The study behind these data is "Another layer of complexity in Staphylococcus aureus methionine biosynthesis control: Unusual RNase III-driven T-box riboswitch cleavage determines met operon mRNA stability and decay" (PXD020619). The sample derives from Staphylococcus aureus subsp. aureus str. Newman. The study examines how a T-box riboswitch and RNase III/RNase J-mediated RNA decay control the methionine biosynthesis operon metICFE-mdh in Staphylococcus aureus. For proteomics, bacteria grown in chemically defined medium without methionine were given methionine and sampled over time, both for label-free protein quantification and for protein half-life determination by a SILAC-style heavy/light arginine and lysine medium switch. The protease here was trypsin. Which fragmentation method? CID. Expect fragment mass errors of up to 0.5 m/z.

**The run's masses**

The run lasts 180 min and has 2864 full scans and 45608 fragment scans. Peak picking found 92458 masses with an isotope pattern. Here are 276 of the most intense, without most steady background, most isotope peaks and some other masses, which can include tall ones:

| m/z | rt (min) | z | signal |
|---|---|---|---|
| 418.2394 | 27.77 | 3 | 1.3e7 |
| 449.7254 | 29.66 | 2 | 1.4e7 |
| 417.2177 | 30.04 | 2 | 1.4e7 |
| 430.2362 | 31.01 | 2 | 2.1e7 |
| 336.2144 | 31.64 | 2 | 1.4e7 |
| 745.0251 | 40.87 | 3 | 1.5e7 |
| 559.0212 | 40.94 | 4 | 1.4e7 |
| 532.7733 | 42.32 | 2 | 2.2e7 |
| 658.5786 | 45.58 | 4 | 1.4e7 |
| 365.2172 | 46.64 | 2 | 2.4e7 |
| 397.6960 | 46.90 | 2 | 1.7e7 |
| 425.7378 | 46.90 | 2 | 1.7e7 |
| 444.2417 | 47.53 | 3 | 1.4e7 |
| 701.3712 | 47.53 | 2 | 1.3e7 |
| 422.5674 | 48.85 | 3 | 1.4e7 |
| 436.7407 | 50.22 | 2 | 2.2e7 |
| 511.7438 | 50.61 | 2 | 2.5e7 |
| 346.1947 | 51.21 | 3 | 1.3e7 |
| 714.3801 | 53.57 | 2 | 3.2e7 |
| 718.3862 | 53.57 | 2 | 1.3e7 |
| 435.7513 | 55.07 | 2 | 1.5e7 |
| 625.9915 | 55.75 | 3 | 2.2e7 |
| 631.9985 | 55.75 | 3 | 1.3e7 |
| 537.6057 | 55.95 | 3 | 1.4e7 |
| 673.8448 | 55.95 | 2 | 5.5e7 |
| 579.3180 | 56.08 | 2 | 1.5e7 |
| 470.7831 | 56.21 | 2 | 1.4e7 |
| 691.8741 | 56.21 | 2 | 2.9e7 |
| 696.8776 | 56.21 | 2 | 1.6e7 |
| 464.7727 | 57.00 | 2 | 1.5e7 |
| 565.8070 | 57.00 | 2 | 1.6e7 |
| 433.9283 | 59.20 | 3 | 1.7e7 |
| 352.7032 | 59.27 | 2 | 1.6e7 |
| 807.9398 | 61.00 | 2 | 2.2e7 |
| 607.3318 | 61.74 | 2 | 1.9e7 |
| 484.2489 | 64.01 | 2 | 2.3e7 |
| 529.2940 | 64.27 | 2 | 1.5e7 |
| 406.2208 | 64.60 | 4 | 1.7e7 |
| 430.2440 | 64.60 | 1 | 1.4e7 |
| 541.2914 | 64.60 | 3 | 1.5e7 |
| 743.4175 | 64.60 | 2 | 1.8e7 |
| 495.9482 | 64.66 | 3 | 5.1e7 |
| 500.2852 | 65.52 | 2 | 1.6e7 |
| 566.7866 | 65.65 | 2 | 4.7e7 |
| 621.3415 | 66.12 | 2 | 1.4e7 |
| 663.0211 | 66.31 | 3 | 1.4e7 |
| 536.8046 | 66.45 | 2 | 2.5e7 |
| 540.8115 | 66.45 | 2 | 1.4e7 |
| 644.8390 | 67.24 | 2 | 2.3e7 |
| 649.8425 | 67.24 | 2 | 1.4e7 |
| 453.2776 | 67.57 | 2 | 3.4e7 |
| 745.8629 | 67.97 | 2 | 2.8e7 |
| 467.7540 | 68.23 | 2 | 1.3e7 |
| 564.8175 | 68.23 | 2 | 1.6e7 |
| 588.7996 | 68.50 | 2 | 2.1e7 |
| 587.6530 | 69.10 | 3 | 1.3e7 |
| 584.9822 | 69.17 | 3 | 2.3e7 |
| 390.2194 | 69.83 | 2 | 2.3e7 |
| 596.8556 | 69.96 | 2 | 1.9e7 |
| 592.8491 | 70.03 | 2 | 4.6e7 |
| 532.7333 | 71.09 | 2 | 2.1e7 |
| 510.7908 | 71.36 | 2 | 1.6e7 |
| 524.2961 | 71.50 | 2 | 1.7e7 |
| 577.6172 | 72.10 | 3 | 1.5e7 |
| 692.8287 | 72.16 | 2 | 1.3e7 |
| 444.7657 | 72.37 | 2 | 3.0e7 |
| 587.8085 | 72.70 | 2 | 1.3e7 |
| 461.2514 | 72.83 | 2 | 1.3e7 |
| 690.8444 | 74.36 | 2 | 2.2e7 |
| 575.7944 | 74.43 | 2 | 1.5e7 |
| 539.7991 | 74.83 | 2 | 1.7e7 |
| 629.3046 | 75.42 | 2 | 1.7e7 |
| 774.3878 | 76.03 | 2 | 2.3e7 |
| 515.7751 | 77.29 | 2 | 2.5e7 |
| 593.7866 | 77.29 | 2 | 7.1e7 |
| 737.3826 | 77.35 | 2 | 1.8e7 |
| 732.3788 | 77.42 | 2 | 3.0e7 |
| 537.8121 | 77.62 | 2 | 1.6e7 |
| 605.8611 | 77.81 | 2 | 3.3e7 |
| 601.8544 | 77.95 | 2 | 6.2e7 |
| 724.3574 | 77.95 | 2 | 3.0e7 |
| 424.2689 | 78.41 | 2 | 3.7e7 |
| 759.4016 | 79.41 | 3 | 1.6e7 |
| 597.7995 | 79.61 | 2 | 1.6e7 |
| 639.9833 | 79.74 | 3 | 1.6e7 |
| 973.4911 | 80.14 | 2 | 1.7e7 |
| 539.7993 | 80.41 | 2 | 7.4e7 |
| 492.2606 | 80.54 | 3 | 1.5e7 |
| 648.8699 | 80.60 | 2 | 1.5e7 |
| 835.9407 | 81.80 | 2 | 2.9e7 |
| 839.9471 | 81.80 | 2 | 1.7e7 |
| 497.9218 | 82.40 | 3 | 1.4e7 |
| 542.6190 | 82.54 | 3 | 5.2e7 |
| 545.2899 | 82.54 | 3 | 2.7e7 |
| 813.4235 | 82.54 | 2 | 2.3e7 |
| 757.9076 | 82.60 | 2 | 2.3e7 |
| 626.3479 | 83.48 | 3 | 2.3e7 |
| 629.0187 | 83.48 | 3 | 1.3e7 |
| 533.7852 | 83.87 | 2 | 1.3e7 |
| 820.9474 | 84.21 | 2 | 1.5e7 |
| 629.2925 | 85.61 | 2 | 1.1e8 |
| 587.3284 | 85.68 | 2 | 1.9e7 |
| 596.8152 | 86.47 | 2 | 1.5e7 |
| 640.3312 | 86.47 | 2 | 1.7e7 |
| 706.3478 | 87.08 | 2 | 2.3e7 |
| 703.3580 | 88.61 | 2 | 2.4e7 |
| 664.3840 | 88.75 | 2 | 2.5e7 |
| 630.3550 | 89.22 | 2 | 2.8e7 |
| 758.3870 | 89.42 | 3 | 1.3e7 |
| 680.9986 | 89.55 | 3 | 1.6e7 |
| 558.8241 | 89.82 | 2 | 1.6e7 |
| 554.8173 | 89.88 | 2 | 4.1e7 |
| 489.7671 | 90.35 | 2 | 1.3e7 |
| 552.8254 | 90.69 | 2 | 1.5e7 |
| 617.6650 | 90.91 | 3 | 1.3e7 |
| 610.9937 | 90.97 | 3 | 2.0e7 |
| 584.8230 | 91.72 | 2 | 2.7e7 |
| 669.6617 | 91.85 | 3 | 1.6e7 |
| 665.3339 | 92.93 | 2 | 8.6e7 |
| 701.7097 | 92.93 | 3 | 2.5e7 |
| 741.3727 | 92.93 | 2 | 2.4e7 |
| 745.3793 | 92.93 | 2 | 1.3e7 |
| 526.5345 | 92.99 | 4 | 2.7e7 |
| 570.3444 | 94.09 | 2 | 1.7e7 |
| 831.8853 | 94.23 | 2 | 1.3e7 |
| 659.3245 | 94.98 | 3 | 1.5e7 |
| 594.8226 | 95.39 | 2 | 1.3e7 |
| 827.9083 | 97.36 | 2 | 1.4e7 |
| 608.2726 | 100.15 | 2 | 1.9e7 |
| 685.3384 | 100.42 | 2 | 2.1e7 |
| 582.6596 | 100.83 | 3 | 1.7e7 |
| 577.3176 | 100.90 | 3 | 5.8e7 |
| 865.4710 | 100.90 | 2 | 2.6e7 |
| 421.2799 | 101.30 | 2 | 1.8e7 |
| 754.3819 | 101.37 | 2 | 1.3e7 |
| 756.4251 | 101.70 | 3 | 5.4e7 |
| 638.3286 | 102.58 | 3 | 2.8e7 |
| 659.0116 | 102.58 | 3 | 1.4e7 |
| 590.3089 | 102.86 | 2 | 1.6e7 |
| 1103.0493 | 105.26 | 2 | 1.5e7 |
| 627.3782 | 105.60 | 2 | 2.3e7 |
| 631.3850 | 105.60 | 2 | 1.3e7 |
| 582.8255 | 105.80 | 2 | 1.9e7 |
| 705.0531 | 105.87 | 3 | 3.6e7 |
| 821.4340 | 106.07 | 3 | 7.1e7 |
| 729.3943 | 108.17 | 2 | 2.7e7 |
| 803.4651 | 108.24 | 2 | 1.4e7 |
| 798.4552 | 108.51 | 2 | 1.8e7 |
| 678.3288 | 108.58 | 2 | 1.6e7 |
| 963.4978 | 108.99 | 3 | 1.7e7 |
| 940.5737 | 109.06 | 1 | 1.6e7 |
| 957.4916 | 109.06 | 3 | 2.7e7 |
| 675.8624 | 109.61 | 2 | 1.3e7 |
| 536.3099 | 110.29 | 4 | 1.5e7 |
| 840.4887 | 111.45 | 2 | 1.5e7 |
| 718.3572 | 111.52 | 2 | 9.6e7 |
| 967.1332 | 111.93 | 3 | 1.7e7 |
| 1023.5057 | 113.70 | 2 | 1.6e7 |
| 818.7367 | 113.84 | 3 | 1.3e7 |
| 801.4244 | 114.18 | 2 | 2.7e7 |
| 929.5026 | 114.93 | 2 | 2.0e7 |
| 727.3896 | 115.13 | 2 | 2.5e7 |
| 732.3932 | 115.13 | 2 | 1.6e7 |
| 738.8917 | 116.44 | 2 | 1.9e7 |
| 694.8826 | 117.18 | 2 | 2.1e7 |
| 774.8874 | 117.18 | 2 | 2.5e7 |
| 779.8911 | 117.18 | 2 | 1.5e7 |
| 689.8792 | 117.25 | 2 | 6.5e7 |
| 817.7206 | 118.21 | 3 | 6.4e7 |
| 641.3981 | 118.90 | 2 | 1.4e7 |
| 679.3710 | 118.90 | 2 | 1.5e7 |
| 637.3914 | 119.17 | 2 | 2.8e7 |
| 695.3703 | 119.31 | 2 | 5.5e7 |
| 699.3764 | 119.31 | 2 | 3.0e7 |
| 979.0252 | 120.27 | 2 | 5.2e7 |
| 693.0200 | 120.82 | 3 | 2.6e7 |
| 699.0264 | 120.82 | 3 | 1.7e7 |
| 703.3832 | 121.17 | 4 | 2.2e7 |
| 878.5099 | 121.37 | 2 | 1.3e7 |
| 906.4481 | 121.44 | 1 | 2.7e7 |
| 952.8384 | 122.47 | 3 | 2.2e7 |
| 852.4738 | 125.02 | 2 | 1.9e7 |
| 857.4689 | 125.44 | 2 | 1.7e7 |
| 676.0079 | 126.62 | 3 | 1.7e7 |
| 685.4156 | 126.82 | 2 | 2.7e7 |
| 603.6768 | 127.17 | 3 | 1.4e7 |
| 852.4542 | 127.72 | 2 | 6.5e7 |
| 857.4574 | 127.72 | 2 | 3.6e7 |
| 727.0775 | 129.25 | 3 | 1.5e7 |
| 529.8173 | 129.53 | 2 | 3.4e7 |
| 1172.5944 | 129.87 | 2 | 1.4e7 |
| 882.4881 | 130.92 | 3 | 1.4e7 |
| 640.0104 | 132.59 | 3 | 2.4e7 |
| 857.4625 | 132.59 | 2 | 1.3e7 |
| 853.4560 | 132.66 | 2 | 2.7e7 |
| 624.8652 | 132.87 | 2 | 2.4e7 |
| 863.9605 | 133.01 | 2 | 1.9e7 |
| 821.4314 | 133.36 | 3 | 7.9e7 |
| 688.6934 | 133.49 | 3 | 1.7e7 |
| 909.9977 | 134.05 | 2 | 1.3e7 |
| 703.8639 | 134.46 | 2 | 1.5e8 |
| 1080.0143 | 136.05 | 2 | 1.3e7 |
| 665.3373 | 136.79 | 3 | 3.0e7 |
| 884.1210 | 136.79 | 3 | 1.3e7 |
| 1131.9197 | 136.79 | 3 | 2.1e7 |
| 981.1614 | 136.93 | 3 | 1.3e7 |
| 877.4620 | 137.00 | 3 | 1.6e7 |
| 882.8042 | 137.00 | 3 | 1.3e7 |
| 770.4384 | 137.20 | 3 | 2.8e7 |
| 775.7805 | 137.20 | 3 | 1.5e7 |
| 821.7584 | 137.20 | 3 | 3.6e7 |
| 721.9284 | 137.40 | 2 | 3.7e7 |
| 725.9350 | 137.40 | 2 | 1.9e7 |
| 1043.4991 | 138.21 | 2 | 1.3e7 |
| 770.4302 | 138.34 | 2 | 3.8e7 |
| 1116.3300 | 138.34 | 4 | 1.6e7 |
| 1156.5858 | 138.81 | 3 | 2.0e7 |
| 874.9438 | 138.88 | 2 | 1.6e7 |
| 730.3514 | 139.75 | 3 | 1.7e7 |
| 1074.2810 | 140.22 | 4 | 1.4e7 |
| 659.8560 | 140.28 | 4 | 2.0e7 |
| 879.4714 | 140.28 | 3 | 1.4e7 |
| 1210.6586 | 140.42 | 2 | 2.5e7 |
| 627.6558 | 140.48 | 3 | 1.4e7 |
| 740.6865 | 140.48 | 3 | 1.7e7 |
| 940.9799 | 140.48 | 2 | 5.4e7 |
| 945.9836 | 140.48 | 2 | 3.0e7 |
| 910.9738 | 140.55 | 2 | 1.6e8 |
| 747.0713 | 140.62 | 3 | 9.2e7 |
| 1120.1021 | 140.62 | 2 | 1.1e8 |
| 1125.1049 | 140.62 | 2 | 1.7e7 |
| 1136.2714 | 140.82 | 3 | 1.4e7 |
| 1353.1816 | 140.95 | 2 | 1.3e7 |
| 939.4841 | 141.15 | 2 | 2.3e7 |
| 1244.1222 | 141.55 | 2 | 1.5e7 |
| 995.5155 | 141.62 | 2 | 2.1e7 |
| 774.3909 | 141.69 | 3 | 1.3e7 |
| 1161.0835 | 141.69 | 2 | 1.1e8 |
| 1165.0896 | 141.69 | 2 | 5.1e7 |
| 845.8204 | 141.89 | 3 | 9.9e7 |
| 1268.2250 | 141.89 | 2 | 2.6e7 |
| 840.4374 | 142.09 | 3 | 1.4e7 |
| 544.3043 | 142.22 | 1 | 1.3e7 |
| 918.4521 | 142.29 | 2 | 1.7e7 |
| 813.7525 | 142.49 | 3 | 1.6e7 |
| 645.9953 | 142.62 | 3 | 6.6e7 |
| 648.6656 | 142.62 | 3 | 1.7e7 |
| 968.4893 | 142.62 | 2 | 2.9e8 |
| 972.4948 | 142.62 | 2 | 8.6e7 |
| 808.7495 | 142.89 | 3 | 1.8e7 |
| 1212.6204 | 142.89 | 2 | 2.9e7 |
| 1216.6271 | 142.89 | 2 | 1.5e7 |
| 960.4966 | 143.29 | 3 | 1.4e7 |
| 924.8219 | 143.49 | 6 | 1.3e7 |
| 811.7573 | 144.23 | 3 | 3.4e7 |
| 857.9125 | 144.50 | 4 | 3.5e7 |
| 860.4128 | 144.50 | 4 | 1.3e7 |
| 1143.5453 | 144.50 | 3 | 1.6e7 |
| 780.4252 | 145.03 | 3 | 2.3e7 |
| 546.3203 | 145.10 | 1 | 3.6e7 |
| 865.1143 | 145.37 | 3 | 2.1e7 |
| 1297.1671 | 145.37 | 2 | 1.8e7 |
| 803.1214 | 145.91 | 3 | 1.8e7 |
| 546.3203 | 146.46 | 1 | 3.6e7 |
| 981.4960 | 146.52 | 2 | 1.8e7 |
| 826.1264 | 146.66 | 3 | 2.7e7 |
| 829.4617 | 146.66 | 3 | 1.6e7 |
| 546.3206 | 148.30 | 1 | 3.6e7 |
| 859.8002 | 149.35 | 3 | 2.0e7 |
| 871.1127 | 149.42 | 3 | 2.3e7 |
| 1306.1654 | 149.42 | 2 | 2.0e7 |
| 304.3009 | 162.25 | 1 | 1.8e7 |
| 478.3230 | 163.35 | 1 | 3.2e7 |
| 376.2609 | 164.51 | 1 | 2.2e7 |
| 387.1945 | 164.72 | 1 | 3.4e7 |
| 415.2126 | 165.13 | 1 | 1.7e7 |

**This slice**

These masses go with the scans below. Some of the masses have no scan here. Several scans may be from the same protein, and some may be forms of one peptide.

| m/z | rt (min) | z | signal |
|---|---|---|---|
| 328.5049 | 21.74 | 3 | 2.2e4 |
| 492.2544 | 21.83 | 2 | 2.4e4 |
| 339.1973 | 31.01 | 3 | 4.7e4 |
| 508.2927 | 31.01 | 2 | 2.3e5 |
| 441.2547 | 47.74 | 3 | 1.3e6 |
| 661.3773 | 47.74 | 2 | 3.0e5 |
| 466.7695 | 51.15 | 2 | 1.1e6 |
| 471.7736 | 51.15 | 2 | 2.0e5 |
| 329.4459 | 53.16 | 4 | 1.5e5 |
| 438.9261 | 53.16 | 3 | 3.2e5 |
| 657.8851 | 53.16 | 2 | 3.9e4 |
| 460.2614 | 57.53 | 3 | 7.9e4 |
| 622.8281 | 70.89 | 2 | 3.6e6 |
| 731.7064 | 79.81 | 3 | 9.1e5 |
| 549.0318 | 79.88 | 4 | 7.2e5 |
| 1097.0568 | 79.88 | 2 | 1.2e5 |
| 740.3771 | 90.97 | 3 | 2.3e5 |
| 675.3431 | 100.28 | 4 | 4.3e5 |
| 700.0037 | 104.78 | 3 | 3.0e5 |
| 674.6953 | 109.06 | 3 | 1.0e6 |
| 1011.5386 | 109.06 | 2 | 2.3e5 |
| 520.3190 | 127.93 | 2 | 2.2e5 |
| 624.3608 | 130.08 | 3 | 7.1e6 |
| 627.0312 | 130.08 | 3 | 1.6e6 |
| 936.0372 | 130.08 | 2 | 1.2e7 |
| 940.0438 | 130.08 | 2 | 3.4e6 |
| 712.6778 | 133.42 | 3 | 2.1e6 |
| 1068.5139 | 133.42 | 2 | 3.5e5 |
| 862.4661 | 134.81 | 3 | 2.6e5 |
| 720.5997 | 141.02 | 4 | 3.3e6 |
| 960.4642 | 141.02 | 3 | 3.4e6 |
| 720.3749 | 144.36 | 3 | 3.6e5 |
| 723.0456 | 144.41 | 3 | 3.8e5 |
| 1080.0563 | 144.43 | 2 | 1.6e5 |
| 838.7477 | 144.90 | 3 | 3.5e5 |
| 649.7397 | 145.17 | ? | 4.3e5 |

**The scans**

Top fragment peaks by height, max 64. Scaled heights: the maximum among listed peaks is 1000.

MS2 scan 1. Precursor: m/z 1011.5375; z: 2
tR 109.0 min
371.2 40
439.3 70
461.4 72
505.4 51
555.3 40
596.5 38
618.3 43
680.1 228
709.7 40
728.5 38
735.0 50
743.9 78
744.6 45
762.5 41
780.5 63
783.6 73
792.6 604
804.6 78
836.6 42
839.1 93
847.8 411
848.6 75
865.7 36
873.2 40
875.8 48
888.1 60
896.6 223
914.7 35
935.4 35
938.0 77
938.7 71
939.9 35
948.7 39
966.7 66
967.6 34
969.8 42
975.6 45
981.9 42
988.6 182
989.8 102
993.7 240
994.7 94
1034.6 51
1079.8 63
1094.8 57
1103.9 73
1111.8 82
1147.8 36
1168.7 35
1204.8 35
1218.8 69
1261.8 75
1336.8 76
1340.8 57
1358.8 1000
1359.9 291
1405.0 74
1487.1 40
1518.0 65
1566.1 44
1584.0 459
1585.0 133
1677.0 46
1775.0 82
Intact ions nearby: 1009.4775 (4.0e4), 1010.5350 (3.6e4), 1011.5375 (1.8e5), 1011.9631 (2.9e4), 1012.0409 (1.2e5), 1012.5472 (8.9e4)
Rank 1: FYQPKPGTDLAWLSAVTK
Confidence: 99%
Protein: Putative formate dehydrogenase SAV2309 (SAV2309, Q931G2) (or a close relative)
Fragment ions: 439.3 b3; 505.4 y5; 618.3 y6; 680.1 y13++; 744.6 b6-NH3; 792.6 y15++; 804.6 y7; 847.8 y16-H2O++; 875.8 y8; 988.6 y9; 989.8 y9 13C; 1034.6 b9; 1147.8 b10; 1204.8 y11; 1218.8 b11; 1261.8 y12; 1340.8 y13-H2O; 1358.8 y13; 1359.9 y13 13C; 1487.1 y14; 1518.0 b13; 1566.1 y15-H2O; 1584.0 y15; 1585.0 y15 13C; 1775.0 b16

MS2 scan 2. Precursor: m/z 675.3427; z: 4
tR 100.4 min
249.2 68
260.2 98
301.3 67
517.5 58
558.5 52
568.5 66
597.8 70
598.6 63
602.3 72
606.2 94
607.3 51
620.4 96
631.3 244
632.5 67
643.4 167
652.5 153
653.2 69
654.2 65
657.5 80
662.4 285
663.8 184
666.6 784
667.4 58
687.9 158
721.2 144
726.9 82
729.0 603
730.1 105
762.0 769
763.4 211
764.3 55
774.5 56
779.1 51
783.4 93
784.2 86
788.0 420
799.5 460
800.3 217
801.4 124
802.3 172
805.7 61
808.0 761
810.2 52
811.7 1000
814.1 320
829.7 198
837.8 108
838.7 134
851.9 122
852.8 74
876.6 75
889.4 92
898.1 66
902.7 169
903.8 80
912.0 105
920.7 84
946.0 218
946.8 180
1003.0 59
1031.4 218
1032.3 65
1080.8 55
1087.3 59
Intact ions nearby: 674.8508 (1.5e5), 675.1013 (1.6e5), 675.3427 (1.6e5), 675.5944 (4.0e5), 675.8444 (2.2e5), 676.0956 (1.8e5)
Rank 1: EHASNVGISTHLETAAGFLMDKEIK
Confidence: 99%
Protein: Phosphoglycerate kinase (pgk, A6QF82)
Fragment ions: 249.2 b2-H2O; 260.2 y2; 517.5 y4; 568.5 y15+++; 620.4 b6-H2O; 631.3 y17+++; 662.4 y12++; 687.9 y19+++; 726.9 y13++; 763.4 y6; 764.3 y6 13C; 783.4 y14++; 788.0 y22+++; 810.2 b16++; 811.7 y23+++; 814.1 b23+++; 838.7 b17++; 876.6 y7; 902.7 y16++; 912.0 b18++; 946.0 y17++; 1031.4 y19++

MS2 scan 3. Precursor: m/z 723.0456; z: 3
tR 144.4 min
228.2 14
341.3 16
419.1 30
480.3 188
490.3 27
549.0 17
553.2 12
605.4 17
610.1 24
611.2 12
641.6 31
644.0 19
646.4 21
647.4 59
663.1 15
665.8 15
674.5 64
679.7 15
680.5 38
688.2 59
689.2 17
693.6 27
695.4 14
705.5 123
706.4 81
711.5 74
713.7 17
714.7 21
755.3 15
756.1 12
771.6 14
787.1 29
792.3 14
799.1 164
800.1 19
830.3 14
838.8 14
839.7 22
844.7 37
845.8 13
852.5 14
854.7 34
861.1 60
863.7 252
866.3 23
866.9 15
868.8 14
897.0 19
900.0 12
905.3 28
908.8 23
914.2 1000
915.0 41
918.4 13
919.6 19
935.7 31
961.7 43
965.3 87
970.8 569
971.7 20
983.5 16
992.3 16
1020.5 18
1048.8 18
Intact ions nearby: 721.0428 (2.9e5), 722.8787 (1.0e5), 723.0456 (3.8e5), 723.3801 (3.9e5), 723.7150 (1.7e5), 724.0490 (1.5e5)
Rank 1: AGVITESEVQEIIDHFIMK[Label:13C(6)15N(2)]
Confidence: 99%
Protein: Formate acetyltransferase (pflB, Q99WZ7)
Fragment ions: 680.5 y17+++; 799.1 y13++; 863.7 y14++; 914.2 y15++; 970.8 y16++

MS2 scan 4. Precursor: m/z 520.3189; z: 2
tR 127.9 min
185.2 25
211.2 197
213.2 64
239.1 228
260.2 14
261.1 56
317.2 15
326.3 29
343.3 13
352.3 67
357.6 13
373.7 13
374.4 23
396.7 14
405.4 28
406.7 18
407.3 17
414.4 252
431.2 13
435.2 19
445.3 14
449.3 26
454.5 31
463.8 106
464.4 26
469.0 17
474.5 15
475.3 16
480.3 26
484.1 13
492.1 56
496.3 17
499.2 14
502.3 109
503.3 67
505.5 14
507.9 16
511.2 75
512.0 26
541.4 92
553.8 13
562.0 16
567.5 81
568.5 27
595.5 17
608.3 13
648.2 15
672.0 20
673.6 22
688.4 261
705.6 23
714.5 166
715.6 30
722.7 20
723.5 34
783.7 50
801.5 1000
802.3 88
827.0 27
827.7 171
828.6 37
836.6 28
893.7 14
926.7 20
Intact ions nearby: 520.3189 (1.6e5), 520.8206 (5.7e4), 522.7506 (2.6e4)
Rank 1: no peptide assigned

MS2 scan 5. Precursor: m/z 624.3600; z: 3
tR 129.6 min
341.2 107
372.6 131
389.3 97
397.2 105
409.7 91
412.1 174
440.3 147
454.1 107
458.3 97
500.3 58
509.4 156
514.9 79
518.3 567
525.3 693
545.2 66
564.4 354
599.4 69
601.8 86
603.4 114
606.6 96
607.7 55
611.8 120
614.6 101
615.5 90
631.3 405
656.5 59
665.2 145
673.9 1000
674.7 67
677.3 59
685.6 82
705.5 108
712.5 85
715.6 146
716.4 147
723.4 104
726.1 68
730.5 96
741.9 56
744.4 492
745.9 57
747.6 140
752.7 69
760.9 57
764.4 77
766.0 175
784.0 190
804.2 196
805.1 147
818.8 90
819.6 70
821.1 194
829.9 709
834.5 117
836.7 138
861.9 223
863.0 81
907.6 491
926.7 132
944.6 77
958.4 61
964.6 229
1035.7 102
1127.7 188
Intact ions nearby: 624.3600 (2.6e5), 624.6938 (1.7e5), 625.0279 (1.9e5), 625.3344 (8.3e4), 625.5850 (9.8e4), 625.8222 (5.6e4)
Rank 1: IVQALPTIQYIIEQGGK
Confidence: 99%
Protein: Phosphoglycerate kinase (pgk, A6QF82)
Fragment ions: 341.2 b3; 389.3 y4; 412.1 b4; 454.1 y8++; 500.3 y5-H2O; 509.4 y9-H2O++; 518.3 y5; 525.3 b5; 564.4 b10++; 611.8 b11-H2O++; 631.3 y6; 673.9 y12++; 677.3 b12++; 705.5 b7-H2O; 723.4 b7; 730.5 y13++; 741.9 b13++; 744.4 y7; 766.0 y14++; 821.1 y15-H2O++; 829.9 y15++; 834.5 b15++; 836.7 b8; 907.6 y8; 964.6 b9; 1035.7 y9; 1127.7 b10

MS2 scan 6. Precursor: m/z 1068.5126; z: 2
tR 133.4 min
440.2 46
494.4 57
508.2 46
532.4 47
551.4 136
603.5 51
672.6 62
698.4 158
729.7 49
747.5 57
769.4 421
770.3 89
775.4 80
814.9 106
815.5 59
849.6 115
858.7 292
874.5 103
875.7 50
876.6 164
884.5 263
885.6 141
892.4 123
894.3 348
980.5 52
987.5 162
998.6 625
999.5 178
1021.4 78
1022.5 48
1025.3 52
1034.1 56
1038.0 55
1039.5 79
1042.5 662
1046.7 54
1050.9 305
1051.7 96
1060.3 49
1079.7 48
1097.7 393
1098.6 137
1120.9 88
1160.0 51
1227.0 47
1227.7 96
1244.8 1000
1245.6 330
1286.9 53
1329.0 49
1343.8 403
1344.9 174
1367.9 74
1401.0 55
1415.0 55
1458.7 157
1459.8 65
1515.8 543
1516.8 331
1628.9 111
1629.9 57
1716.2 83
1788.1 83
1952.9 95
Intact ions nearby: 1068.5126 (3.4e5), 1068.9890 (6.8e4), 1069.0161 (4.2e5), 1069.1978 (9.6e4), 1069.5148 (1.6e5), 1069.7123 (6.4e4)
Rank 1: YWASLGDVFVNDAFGTAHR[Label:13C(6)15N(4)]
Confidence: 99%
Protein: Phosphoglycerate kinase (pgk, A6QF82)
Fragment ions: 494.4 y4; 508.2 b4; 551.4 y5; 672.6 y12++; 698.4 y6; 769.4 y7; 770.3 y7 13C; 775.4 b7-H2O; 814.9 y15++; 849.6 y16-H2O++; 858.7 y16++; 874.5 b8-H2O; 884.5 y8; 885.6 y8 13C; 892.4 b8; 894.3 y17++; 980.5 y9-H2O; 998.6 y9; 999.5 y9 13C; 1039.5 b9; 1079.7 y10-H2O; 1097.7 y10; 1098.6 y10 13C; 1227.7 y11-NH3; 1244.8 y11; 1245.6 y11 13C; 1343.8 y12; 1344.9 y12 13C; 1367.9 b12; 1458.7 y13; 1459.8 y13 13C; 1515.8 y14; 1516.8 y14 13C; 1628.9 y15; 1629.9 y15 13C

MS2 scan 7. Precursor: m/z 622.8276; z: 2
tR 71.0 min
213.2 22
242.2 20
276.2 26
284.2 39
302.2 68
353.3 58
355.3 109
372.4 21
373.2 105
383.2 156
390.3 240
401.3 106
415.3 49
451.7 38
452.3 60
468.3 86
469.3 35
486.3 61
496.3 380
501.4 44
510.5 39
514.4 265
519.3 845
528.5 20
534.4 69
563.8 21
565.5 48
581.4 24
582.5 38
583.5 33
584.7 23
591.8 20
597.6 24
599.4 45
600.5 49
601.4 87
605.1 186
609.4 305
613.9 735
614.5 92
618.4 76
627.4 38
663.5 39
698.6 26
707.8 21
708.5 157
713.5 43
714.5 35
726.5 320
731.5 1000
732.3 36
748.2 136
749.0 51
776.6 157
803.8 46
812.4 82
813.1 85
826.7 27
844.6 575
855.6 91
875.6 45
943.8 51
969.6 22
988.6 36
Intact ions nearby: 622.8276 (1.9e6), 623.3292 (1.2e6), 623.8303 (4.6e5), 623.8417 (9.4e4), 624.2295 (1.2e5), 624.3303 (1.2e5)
Rank 1: EGDVLLVENTR
Confidence: 99%
Protein: Phosphoglycerate kinase (pgk, A6QF82)
Fragment ions: 276.2 y2; 284.2 b3-H2O; 302.2 b3; 373.2 a4; 383.2 b4-H2O; 390.3 y3; 401.3 b4; 496.3 b5-H2O; 501.4 y4-H2O; 514.4 b5; 519.3 y4; 599.4 a6; 601.4 y5-NH3; 609.4 b6-H2O; 613.9 p-H2O++; 618.4 y5; 627.4 b6; 708.5 b7-H2O; 713.5 y6-H2O; 726.5 b7; 731.5 y6; 732.3 y6 13C; 826.7 y7-H2O; 844.6 y7; 855.6 b8; 943.8 y8; 969.6 b9

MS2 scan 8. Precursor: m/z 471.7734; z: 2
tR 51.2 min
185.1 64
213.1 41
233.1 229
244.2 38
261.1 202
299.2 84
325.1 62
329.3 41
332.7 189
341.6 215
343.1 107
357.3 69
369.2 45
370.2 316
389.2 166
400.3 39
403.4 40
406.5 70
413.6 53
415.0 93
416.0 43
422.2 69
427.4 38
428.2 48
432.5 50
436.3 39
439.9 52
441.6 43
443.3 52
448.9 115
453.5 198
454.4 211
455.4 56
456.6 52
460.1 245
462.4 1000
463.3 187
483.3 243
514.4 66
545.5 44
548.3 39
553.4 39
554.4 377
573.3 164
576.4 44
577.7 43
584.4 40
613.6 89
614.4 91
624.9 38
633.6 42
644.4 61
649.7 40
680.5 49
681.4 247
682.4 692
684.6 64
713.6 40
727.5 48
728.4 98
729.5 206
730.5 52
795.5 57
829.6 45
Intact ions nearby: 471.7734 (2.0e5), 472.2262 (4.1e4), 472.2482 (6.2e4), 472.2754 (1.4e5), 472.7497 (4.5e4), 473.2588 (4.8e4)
Rank 1: IFQAIANR[Label:13C(6)15N(4)]
Confidence: 99%
Protein: Putative formate dehydrogenase SAV2309 (SAV2309, Q931G2) (or a close relative)
Fragment ions: 185.1 y1; 233.1 a2; 261.1 b2; 299.2 y2; 341.6 y6++; 370.2 y3; 389.2 b3; 443.3 b4-NH3; 460.1 b4; 462.4 p-H2O++; 483.3 y4; 554.4 y5; 573.3 b5; 644.4 b6; 682.4 y6

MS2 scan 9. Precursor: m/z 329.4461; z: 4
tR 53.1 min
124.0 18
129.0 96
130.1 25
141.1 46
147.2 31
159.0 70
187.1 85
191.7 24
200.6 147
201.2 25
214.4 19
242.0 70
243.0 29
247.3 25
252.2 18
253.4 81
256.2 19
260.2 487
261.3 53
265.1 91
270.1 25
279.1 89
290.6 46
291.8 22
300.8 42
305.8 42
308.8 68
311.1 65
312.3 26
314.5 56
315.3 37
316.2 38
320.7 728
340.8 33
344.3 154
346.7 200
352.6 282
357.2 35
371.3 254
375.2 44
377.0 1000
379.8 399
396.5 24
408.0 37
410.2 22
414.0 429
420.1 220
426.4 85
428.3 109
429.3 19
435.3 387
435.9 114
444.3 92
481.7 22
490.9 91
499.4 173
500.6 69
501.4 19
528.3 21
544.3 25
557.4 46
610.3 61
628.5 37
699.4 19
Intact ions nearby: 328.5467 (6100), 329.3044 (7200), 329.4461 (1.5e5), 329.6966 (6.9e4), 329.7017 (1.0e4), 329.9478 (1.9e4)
Rank 1: GEKLEAAIKDLK
Confidence: 99%
Protein: Phosphoglycerate kinase (pgk, A6QF82)
Fragment ions: 129.0 y1-H2O; 147.2 y1; 159.0 a2; 187.1 b2; 260.2 y2; 279.1 b5++; 344.3 y6++; 352.6 b10+++; 375.2 y3; 377.0 y10+++; 379.8 y7++; 410.2 b4-H2O; 420.1 y11+++; 428.3 b4; 429.3 b4 13C; 444.3 y8++; 528.3 b10++; 557.4 b5; 628.5 b6; 699.4 b7

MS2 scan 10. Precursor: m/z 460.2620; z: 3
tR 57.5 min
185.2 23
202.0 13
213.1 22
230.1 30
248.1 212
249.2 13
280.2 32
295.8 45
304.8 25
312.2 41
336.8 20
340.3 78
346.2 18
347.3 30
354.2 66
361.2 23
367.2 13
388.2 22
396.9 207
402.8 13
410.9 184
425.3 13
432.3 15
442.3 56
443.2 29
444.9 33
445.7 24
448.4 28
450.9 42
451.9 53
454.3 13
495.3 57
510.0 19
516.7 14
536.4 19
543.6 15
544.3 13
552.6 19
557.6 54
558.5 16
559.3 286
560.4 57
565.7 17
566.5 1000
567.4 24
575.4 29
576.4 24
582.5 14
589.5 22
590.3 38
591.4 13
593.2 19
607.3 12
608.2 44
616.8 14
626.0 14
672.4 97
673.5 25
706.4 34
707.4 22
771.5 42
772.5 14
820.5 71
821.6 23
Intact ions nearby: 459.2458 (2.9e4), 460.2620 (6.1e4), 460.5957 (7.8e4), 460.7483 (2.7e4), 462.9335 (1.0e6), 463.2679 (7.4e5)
Rank 1: [Carbamidomethyl]-HGDKIVLPVDTK
Confidence: 60%
Runners-up: H[Carbamidomethyl]GDKIVLPVDTK, probability 10%; anything else, probability 30%
Localization is not certain.
Protein: Phosphoglycerate kinase (pgk, A6QF82), if the peptide is right
Fragment ions (best match): 248.1 y2; 336.8 y6++; 354.2 b6++; 410.9 b7++; 495.3 b4; 559.3 y5; 560.4 y5 13C; 566.5 b10++; 590.3 b5-H2O; 591.4 b5-H2O 13C; 608.2 b5; 672.4 y6; 673.5 y6 13C; 771.5 y7; 772.5 y7 13C; 820.5 b7; 821.6 b7 13C

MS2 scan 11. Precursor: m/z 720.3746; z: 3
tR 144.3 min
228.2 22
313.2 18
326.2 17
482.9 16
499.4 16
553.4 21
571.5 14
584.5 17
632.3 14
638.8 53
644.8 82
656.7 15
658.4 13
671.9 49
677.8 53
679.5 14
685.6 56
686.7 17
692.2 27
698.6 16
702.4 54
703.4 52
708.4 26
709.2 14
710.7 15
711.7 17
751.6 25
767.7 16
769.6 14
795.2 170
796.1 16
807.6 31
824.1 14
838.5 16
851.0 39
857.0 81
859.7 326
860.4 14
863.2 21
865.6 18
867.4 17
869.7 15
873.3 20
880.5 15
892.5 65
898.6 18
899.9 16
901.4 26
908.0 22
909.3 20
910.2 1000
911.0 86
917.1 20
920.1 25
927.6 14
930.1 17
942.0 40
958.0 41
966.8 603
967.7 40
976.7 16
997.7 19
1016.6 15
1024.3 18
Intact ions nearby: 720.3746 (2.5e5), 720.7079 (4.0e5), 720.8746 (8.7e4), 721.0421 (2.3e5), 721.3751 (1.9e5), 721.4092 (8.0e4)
Relative to scan 3, the neutral mass is about 8.01 Da lighter. Shifted by that mass, divided by the ion's charge: scan 3's y13++ to 795.2, y14++ to 859.7, y15++ to 910.2, y16++ to 966.8.
Rank 1: AGVITESEVQEIIDHFIMK
Confidence: 90%
Protein: Formate acetyltransferase (pflB, Q99WZ7)
Fragment ions: 228.2 b3; 553.4 b6-H2O; 644.8 y16+++; 685.6 b13++; 751.6 y12++; 795.2 y13++; 859.7 y14++; 910.2 y15++; 966.8 y16++

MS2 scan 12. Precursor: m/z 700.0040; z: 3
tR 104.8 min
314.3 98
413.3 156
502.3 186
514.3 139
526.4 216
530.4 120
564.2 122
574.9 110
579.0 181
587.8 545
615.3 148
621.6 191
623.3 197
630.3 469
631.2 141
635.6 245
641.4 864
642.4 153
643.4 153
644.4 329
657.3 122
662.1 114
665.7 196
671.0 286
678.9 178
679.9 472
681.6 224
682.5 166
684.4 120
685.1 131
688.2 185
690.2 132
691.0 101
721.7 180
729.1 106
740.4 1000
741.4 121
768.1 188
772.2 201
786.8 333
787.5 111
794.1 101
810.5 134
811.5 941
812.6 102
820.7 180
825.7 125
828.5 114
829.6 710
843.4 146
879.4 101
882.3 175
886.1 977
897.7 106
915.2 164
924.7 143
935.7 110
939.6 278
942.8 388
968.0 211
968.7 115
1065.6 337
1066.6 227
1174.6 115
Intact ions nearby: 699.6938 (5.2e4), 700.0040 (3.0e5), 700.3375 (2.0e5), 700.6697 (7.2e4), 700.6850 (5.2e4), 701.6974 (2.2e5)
Rank 1: YGNNDDR[Label:13C(6)15N(4)]VDDIAVDLVER[Label:13C(6)15N(4)]
Confidence: 99%
Protein: Formate acetyltransferase (pflB, Q99WZ7)
Fragment ions: 314.3 y2; 413.3 y3; 526.4 y4; 530.4 b9++; 564.2 b5; 587.8 b10++; 641.4 y5; 642.4 y5 13C; 644.4 b11++; 679.9 b12++; 740.4 y6; 741.4 y6 13C; 768.1 y13++; 786.8 b14++; 811.5 y7; 812.6 y7 13C; 825.7 y14++; 828.5 b7-NH3; 843.4 b15++; 924.7 y8; 939.6 y16++; 968.0 y17++; 1174.6 b10

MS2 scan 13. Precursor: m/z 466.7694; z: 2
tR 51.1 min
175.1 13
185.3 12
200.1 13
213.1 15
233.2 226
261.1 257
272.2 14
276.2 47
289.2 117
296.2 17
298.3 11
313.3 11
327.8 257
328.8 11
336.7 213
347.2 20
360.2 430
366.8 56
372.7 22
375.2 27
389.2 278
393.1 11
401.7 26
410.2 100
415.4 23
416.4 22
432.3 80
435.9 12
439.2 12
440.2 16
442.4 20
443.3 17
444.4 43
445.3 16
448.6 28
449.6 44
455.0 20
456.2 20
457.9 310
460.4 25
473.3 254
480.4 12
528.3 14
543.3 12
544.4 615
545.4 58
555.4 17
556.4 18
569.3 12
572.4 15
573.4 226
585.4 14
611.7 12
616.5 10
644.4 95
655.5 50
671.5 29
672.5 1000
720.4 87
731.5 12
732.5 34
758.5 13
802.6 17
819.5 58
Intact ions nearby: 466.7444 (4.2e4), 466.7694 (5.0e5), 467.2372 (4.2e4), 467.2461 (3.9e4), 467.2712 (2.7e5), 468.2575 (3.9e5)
Against scan 8, this peptide measures about 10.01 Da lighter. Shared peaks include that scan's b2, b3, b4, b5 and b6. Moved by the same mass: that scan's y2 to 289.2, y3 to 360.2, y4 to 473.3, y5 to 544.4, y6 to 672.5.
Rank 1: IFQAIANR
Confidence: 99%
Protein: Putative formate dehydrogenase SAV2309 (SAV2309, Q931G2) (or a close relative)
Fragment ions: 233.2 a2; 261.1 b2; 289.2 y2; 336.7 y6++; 360.2 y3; 389.2 b3; 410.2 y7++; 432.3 a4; 456.2 y4-NH3; 457.9 p-H2O++; 460.4 b4; 473.3 y4; 544.4 y5; 573.4 b5; 644.4 b6; 655.5 y6-NH3; 672.5 y6; 819.5 y7

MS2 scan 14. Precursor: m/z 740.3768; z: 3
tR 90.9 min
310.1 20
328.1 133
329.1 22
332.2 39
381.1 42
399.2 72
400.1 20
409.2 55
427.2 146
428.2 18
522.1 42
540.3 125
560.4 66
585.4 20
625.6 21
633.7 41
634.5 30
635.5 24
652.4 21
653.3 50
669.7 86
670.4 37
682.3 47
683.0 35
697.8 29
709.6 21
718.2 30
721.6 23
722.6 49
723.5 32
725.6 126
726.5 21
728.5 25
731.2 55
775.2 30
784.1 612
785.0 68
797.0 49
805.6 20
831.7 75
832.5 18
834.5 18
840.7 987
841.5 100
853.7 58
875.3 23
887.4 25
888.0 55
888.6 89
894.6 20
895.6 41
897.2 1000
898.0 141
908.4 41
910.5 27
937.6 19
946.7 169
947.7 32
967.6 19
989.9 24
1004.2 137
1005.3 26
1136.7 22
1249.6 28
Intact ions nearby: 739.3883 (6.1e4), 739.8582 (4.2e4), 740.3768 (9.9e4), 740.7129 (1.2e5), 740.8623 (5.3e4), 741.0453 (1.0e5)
Rank 1: [Delta:H(2)C(2)]-EGDVLLVENTRYEDLDGKK
Confidence: 85%
Runners-up: anything else, probability 15%
Protein: Phosphoglycerate kinase (pgk, A6QF82)
Fragment ions: 328.1 b3; 332.2 y3; 399.2 a4; 427.2 b4; 428.2 b4 13C; 540.3 b5; 560.4 y5; 653.3 b6; 669.7 y17+++ or y11++; 725.6 y12-H2O++; 784.1 y13++; 840.7 y14++; 897.2 y15++; 946.7 y16++; 967.6 y8; 1004.2 y17++

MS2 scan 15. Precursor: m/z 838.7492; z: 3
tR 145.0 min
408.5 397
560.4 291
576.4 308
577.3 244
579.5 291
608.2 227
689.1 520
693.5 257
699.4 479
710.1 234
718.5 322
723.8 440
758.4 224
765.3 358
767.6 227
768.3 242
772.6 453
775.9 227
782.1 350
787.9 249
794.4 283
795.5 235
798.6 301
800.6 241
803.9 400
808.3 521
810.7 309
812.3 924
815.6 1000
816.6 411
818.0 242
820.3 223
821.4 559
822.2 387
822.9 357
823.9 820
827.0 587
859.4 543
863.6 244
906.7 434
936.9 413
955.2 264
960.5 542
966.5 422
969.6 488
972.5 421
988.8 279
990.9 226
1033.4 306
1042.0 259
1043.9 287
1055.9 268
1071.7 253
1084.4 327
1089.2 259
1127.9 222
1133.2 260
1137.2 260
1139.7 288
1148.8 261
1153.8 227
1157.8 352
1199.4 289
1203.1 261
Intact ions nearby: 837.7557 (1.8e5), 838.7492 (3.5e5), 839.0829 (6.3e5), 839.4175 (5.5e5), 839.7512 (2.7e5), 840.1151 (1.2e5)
Rank 1: SLETFTMAFAEEATGIPESELIK
Confidence: 60%
Runners-up: anything else, probability 40%
Protein: Putative formate dehydrogenase SAV2309 (SAV2309, Q931G2) (or a close relative), if the peptide is right
Fragment ions: 579.5 y11++; 718.5 y6; 765.3 b14++; 815.6 y7; 816.6 y7 13C; 1071.7 b20++; 1127.9 b21++; 1157.8 y21++ or y11

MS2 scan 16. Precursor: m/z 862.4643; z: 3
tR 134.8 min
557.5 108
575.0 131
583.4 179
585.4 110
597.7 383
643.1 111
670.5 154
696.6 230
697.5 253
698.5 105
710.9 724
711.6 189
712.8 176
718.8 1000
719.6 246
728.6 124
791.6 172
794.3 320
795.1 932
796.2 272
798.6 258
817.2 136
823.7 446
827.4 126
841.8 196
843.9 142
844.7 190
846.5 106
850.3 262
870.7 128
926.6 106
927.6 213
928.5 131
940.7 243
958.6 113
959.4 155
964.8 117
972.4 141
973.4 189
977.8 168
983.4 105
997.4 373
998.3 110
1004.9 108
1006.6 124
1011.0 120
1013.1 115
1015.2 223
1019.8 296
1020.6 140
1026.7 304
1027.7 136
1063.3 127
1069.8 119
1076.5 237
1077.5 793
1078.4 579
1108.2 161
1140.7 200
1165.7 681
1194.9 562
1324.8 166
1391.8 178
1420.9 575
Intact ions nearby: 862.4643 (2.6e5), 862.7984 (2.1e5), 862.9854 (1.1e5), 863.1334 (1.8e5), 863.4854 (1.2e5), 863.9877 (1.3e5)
Rank 1: FLHSLDNLGPAPEPNLTVLWSVR[Label:13C(6)15N(4)]
Confidence: 90%
Protein: Formate acetyltransferase (pflB, Q99WZ7)
Fragment ions: 557.5 y4; 583.4 b11++; 670.5 y5; 696.6 b13++; 710.9 y12++; 795.1 y14++; 823.7 y15++; 827.4 b7; 870.7 y7; 940.7 b8; 958.6 b18++; 997.4 b9; 998.3 b9 13C; 1015.2 b19++; 1076.5 b10-H2O; 1108.2 b20++; 1165.7 b11; 1194.9 y10; 1391.8 b13; 1420.9 y12

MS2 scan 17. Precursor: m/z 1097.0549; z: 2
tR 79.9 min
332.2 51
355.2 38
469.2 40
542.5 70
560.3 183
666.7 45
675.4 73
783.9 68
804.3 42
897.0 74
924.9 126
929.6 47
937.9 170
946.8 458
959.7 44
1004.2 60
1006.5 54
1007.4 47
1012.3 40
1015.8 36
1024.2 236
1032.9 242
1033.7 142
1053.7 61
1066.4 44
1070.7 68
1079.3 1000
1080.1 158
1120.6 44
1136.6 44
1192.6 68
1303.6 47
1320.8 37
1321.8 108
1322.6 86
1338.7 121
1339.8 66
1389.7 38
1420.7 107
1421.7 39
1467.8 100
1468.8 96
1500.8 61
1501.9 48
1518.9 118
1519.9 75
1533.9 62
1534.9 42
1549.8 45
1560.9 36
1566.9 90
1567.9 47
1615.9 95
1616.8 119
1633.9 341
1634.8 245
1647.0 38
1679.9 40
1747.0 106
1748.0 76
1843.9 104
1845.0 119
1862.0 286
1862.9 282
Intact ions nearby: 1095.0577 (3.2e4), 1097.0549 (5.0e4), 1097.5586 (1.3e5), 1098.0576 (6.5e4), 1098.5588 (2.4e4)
Relative to scan 14, the neutral mass is about 26.01 Da lighter. Shared peaks include that scan's y5, y13++, y16++ and y17++.
Rank 1: EGDVLLVENTRYEDLDGKK
Confidence: 99%
Protein: Phosphoglycerate kinase (pgk, A6QF82)
Fragment ions: 542.5 y5-H2O; 560.3 y5; 675.4 y6; 783.9 y13++; 937.9 y16-H2O++; 946.8 y16++; 1004.2 y17++; 1032.9 y18++; 1053.7 b10-NH3; 1070.7 b10; 1320.8 y11-H2O; 1321.8 y11-NH3; 1322.6 y11-NH3 13C; 1338.7 y11; 1339.8 y11 13C; 1389.7 b12; 1467.8 y12; 1468.8 y12 13C; 1500.8 b13-H2O; 1518.9 b13; 1519.9 b13 13C; 1549.8 y13-NH3; 1566.9 y13; 1567.9 y13 13C; 1615.9 b14-H2O; 1616.8 b14-NH3; 1633.9 b14; 1634.8 b14 13C; 1679.9 y14; 1747.0 b15; 1748.0 b15 13C; 1843.9 b16-H2O; 1862.0 b16; 1862.9 b16 13C

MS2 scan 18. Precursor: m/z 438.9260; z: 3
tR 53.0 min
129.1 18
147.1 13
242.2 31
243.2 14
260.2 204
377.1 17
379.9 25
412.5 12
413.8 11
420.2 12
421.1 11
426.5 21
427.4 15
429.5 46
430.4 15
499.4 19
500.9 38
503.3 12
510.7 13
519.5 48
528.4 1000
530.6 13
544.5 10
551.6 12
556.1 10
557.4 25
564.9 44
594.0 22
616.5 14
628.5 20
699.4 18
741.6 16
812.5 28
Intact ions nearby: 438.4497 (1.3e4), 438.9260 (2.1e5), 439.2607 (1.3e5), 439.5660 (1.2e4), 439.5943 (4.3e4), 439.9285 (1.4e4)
The same neutral mass as scan 9, at another charge and at about the same time. The peaks in common include that scan's b5, b7, b10++, y2 and y7++.
Rank 1: GEKLEAAIKDLK
Confidence: 99%
Protein: Phosphoglycerate kinase (pgk, A6QF82)
Fragment ions: 242.2 y2-H2O; 260.2 y2; 379.9 y7++; 500.9 y9++; 519.5 b10-H2O++; 528.4 b10++; 557.4 b5; 564.9 y10++; 699.4 b7; 812.5 b8

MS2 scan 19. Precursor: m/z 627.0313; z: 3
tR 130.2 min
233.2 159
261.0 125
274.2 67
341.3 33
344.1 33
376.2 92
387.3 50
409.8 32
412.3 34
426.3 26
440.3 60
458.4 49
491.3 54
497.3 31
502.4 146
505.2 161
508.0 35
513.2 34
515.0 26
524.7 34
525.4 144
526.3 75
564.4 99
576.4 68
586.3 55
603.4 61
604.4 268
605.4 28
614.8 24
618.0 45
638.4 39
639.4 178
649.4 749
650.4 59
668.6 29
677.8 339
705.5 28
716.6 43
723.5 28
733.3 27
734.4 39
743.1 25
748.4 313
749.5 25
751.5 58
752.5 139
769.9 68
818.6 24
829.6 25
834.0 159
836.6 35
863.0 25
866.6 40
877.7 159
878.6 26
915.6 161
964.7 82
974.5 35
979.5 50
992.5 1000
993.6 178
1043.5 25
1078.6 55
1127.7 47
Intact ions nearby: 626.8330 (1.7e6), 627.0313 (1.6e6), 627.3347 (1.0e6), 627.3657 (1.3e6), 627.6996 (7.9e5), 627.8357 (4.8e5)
Relative to scan 5, the neutral mass is about 8.01 Da heavier. Recurring here: that scan's b3, b4, b5, b7, b8, b9, b10 and b10++. Moved by the same mass, divided by the ion's charge: that scan's y6 to 639.4, y7 to 752.5, y8 to 915.6, y8++ to 458.4, y9 to 1043.5.
Rank 1: IVQALPTIQYIIEQGGK[Label:13C(6)15N(2)]
Confidence: 99%
Protein: Phosphoglycerate kinase (pgk, A6QF82)
Fragment ions: 341.3 b3; 412.3 b4; 458.4 y8++; 525.4 b5; 564.4 b10++; 604.4 b6-H2O; 605.4 b6-H2O 13C; 639.4 y6; 677.8 b12++ or y12++; 705.5 b7-H2O; 723.5 b7; 752.5 y7; 769.9 y14++; 818.6 b8-H2O; 834.0 y15++; 836.6 b8; 915.6 y8; 964.7 b9; 1043.5 y9; 1127.7 b10

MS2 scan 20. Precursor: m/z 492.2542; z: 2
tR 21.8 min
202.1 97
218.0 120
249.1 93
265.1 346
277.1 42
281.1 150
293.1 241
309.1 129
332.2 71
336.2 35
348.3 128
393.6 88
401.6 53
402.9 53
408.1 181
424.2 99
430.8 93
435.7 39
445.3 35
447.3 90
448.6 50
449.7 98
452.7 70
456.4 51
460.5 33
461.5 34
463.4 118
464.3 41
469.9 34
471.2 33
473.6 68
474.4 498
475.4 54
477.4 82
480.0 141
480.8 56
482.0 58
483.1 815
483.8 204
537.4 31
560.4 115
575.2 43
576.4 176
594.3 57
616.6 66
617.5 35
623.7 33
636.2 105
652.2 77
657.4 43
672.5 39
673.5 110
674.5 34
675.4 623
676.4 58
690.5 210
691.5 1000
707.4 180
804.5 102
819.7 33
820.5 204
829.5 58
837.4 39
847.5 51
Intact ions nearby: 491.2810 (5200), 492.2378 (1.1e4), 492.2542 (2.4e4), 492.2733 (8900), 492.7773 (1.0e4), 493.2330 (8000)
Rank 1: YEDLDGK[Label:13C(6)15N(2)]K[Label:13C(6)15N(2)]
Confidence: 99%
Protein: Phosphoglycerate kinase (pgk, A6QF82)
Fragment ions: 265.1 a2; 293.1 b2; 348.3 y3; 408.1 b3; 445.3 y4-H2O; 463.4 y4; 464.3 y4 13C; 483.1 p-H2O++; 576.4 y5; 636.2 b5; 691.5 y6; 820.5 y7; 829.5 b7

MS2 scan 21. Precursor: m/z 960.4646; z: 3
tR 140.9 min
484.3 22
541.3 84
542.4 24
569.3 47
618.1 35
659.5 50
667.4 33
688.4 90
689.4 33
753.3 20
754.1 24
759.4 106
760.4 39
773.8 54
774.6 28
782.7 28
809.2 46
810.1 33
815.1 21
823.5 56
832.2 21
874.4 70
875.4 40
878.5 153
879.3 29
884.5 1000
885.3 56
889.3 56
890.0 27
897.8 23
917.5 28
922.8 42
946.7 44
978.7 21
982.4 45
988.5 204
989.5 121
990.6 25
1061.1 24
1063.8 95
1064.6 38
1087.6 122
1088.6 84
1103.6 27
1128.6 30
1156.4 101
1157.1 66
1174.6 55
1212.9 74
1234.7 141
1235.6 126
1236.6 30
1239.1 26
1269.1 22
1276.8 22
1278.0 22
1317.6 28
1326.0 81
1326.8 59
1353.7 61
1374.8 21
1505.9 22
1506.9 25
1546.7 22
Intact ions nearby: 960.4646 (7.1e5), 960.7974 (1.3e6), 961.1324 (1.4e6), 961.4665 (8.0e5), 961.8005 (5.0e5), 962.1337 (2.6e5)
Rank 1: NDPELGKYWASLGDVFVNDAFGTAHR
Confidence: 99%
Protein: Phosphoglycerate kinase (pgk, A6QF82)
Fragment ions: 484.3 y4; 541.3 y5; 542.4 y5 13C; 569.3 b5; 667.4 y12++; 688.4 y6; 689.4 y6 13C; 759.4 y7; 760.4 y7 13C; 773.8 b14++; 823.5 b15++; 874.4 y8; 875.4 y8 13C; 884.5 y24+++; 917.5 b8; 946.7 b17++; 988.5 y9; 989.5 y9 13C; 1061.1 b19++; 1063.8 y19++; 1087.6 y10; 1088.6 y10 13C; 1103.6 b9; 1156.4 y21++; 1174.6 b10; 1234.7 y11; 1235.6 y11 13C; 1326.0 y24++; 1374.8 b12; 1505.9 y14; 1506.9 y14 13C; 1546.7 b14

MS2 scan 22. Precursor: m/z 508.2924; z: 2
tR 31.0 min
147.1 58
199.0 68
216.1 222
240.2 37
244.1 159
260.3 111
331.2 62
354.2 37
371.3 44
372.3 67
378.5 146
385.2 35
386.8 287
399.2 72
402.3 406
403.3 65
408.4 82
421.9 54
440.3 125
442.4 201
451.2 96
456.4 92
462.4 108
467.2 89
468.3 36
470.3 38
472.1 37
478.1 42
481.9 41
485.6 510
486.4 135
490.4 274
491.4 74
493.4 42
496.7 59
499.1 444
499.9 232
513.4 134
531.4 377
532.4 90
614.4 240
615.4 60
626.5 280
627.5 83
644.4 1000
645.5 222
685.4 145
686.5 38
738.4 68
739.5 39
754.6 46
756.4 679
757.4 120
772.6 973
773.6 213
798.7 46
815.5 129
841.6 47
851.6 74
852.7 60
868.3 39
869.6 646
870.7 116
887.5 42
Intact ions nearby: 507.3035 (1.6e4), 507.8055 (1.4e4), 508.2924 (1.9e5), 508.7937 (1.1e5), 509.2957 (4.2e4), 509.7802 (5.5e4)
Rank 1: [Carbamidomethyl]-GEKLEAAIK
Confidence: 90%
Protein: Phosphoglycerate kinase (pgk, A6QF82)
Fragment ions: 147.1 y1; 216.1 a2; 244.1 b2; 260.3 y2; 331.2 y3; 354.2 b3-H2O; 372.3 b3; 385.2 y4-NH3; 386.8 y7++; 402.3 y4; 403.3 y4 13C; 442.4 y8-H2O++; 467.2 b4-H2O; 499.1 p-H2O++; 513.4 y5-H2O; 531.4 y5; 532.4 y5 13C; 614.4 b5; 615.4 b5 13C; 626.5 y6-H2O; 627.5 y6-H2O 13C; 644.4 y6; 645.5 y6 13C; 685.4 b6; 686.5 b6 13C; 738.4 b7-H2O; 754.6 y7-H2O; 756.4 b7; 757.4 b7 13C; 772.6 y7; 773.6 y7 13C; 841.6 a8; 851.6 b8-H2O; 869.6 b8; 870.7 b8 13C

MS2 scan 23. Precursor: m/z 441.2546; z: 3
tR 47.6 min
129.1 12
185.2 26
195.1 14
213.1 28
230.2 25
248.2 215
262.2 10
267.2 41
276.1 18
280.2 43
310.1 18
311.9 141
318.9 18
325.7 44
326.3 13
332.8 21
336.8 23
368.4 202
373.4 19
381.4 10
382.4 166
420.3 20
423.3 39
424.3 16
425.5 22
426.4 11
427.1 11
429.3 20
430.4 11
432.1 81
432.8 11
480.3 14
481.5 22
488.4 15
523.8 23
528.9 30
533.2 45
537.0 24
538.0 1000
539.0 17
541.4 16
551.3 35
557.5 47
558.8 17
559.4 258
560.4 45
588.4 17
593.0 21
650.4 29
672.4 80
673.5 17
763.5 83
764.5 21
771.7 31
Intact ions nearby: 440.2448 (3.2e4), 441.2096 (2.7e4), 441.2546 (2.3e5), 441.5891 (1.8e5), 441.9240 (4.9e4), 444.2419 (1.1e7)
Rank 1: HGDKIVLPVDTK
Confidence: 99%
Protein: Phosphoglycerate kinase (pgk, A6QF82)
Fragment ions: 230.2 y2-H2O; 248.2 y2; 280.2 y5++; 325.7 b6++; 336.8 y6++; 382.4 b7++; 528.9 b10-H2O++; 538.0 b10++; 551.3 b5; 559.4 y5; 560.4 y5 13C; 593.0 y11++; 650.4 b6; 672.4 y6; 673.5 y6 13C; 763.5 b7; 764.5 b7 13C

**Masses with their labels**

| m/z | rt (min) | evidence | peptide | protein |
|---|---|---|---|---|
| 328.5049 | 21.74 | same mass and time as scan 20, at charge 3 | YEDLDGK[Label:13C(6)15N(2)]K[Label:13C(6)15N(2)] | pgk |
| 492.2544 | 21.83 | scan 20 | YEDLDGK[Label:13C(6)15N(2)]K[Label:13C(6)15N(2)] | pgk |
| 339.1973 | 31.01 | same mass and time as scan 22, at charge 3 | [Carbamidomethyl]-GEKLEAAIK | pgk |
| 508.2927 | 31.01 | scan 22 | [Carbamidomethyl]-GEKLEAAIK | pgk |
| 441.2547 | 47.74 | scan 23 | HGDKIVLPVDTK | pgk |
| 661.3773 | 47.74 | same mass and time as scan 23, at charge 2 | HGDKIVLPVDTK | pgk |
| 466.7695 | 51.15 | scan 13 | IFQAIANR | SAV2309 (or a close relative) |
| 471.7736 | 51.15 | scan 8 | IFQAIANR[Label:13C(6)15N(4)] | SAV2309 (or a close relative) |
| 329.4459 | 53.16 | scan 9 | GEKLEAAIKDLK | pgk |
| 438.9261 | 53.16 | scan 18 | GEKLEAAIKDLK | pgk |
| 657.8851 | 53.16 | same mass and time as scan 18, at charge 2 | GEKLEAAIKDLK | pgk |
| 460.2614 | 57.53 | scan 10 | [Carbamidomethyl]-HGDKIVLPVDTK (uncertain) | pgk, if the peptide is right |
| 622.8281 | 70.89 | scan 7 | EGDVLLVENTR | pgk |
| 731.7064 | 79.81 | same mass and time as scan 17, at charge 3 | EGDVLLVENTRYEDLDGKK | pgk |
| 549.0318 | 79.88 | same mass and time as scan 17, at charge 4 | EGDVLLVENTRYEDLDGKK | pgk |
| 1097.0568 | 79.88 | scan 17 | EGDVLLVENTRYEDLDGKK | pgk |
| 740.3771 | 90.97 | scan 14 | [Delta:H(2)C(2)]-EGDVLLVENTRYEDLDGKK | pgk |
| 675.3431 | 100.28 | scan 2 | EHASNVGISTHLETAAGFLMDKEIK | pgk |
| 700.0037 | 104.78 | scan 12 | YGNNDDR[Label:13C(6)15N(4)]VDDIAVDLVER[Label:13C(6)15N(4)] | pflB |
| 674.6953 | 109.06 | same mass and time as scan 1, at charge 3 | FYQPKPGTDLAWLSAVTK | SAV2309 (or a close relative) |
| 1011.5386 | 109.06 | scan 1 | FYQPKPGTDLAWLSAVTK | SAV2309 (or a close relative) |
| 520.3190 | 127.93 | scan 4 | unknown | - |
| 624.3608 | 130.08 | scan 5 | IVQALPTIQYIIEQGGK | pgk |
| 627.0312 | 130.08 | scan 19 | IVQALPTIQYIIEQGGK[Label:13C(6)15N(2)] | pgk |
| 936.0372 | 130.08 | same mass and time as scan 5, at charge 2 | IVQALPTIQYIIEQGGK | pgk |
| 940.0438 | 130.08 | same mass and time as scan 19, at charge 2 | IVQALPTIQYIIEQGGK[Label:13C(6)15N(2)] | pgk |
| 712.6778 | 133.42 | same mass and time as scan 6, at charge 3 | YWASLGDVFVNDAFGTAHR[Label:13C(6)15N(4)] | pgk |
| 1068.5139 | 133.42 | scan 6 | YWASLGDVFVNDAFGTAHR[Label:13C(6)15N(4)] | pgk |
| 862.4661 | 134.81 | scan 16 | FLHSLDNLGPAPEPNLTVLWSVR[Label:13C(6)15N(4)] | pflB |
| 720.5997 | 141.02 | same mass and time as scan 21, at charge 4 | NDPELGKYWASLGDVFVNDAFGTAHR | pgk |
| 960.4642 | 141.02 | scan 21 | NDPELGKYWASLGDVFVNDAFGTAHR | pgk |
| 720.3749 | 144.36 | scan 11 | AGVITESEVQEIIDHFIMK | pflB |
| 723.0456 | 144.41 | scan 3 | AGVITESEVQEIIDHFIMK[Label:13C(6)15N(2)] | pflB |
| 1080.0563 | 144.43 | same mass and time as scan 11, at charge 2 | AGVITESEVQEIIDHFIMK | pflB |
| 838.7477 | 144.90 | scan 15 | SLETFTMAFAEEATGIPESELIK (uncertain) | SAV2309 (or a close relative), if the peptide is right |
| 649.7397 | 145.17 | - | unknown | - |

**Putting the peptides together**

- Scans 1, 8 and 13: 2 peptides of Putative formate dehydrogenase SAV2309 (SAV2309, Q931G2). These scans cover residues 466-483 and 731-738 of its 984 residues. Each could also come from a close relative. Scan 15 may belong here too.
- Scans 2, 5, 6, 7, 9, 14, 17, 18, 19, 20, 21, 22 and 23: 10 peptides of Phosphoglycerate kinase (pgk, A6QF82). These scans cover residues 37-53, 97-127, 131-181 and 258-269 of its 396 residues. Scan 10 may belong here too.
- Scans 3, 11, 12 and 16: 3 peptides of Formate acetyltransferase (pflB, Q99WZ7). These scans cover residues 289-307, 352-374 and 561-578 of its 749 residues.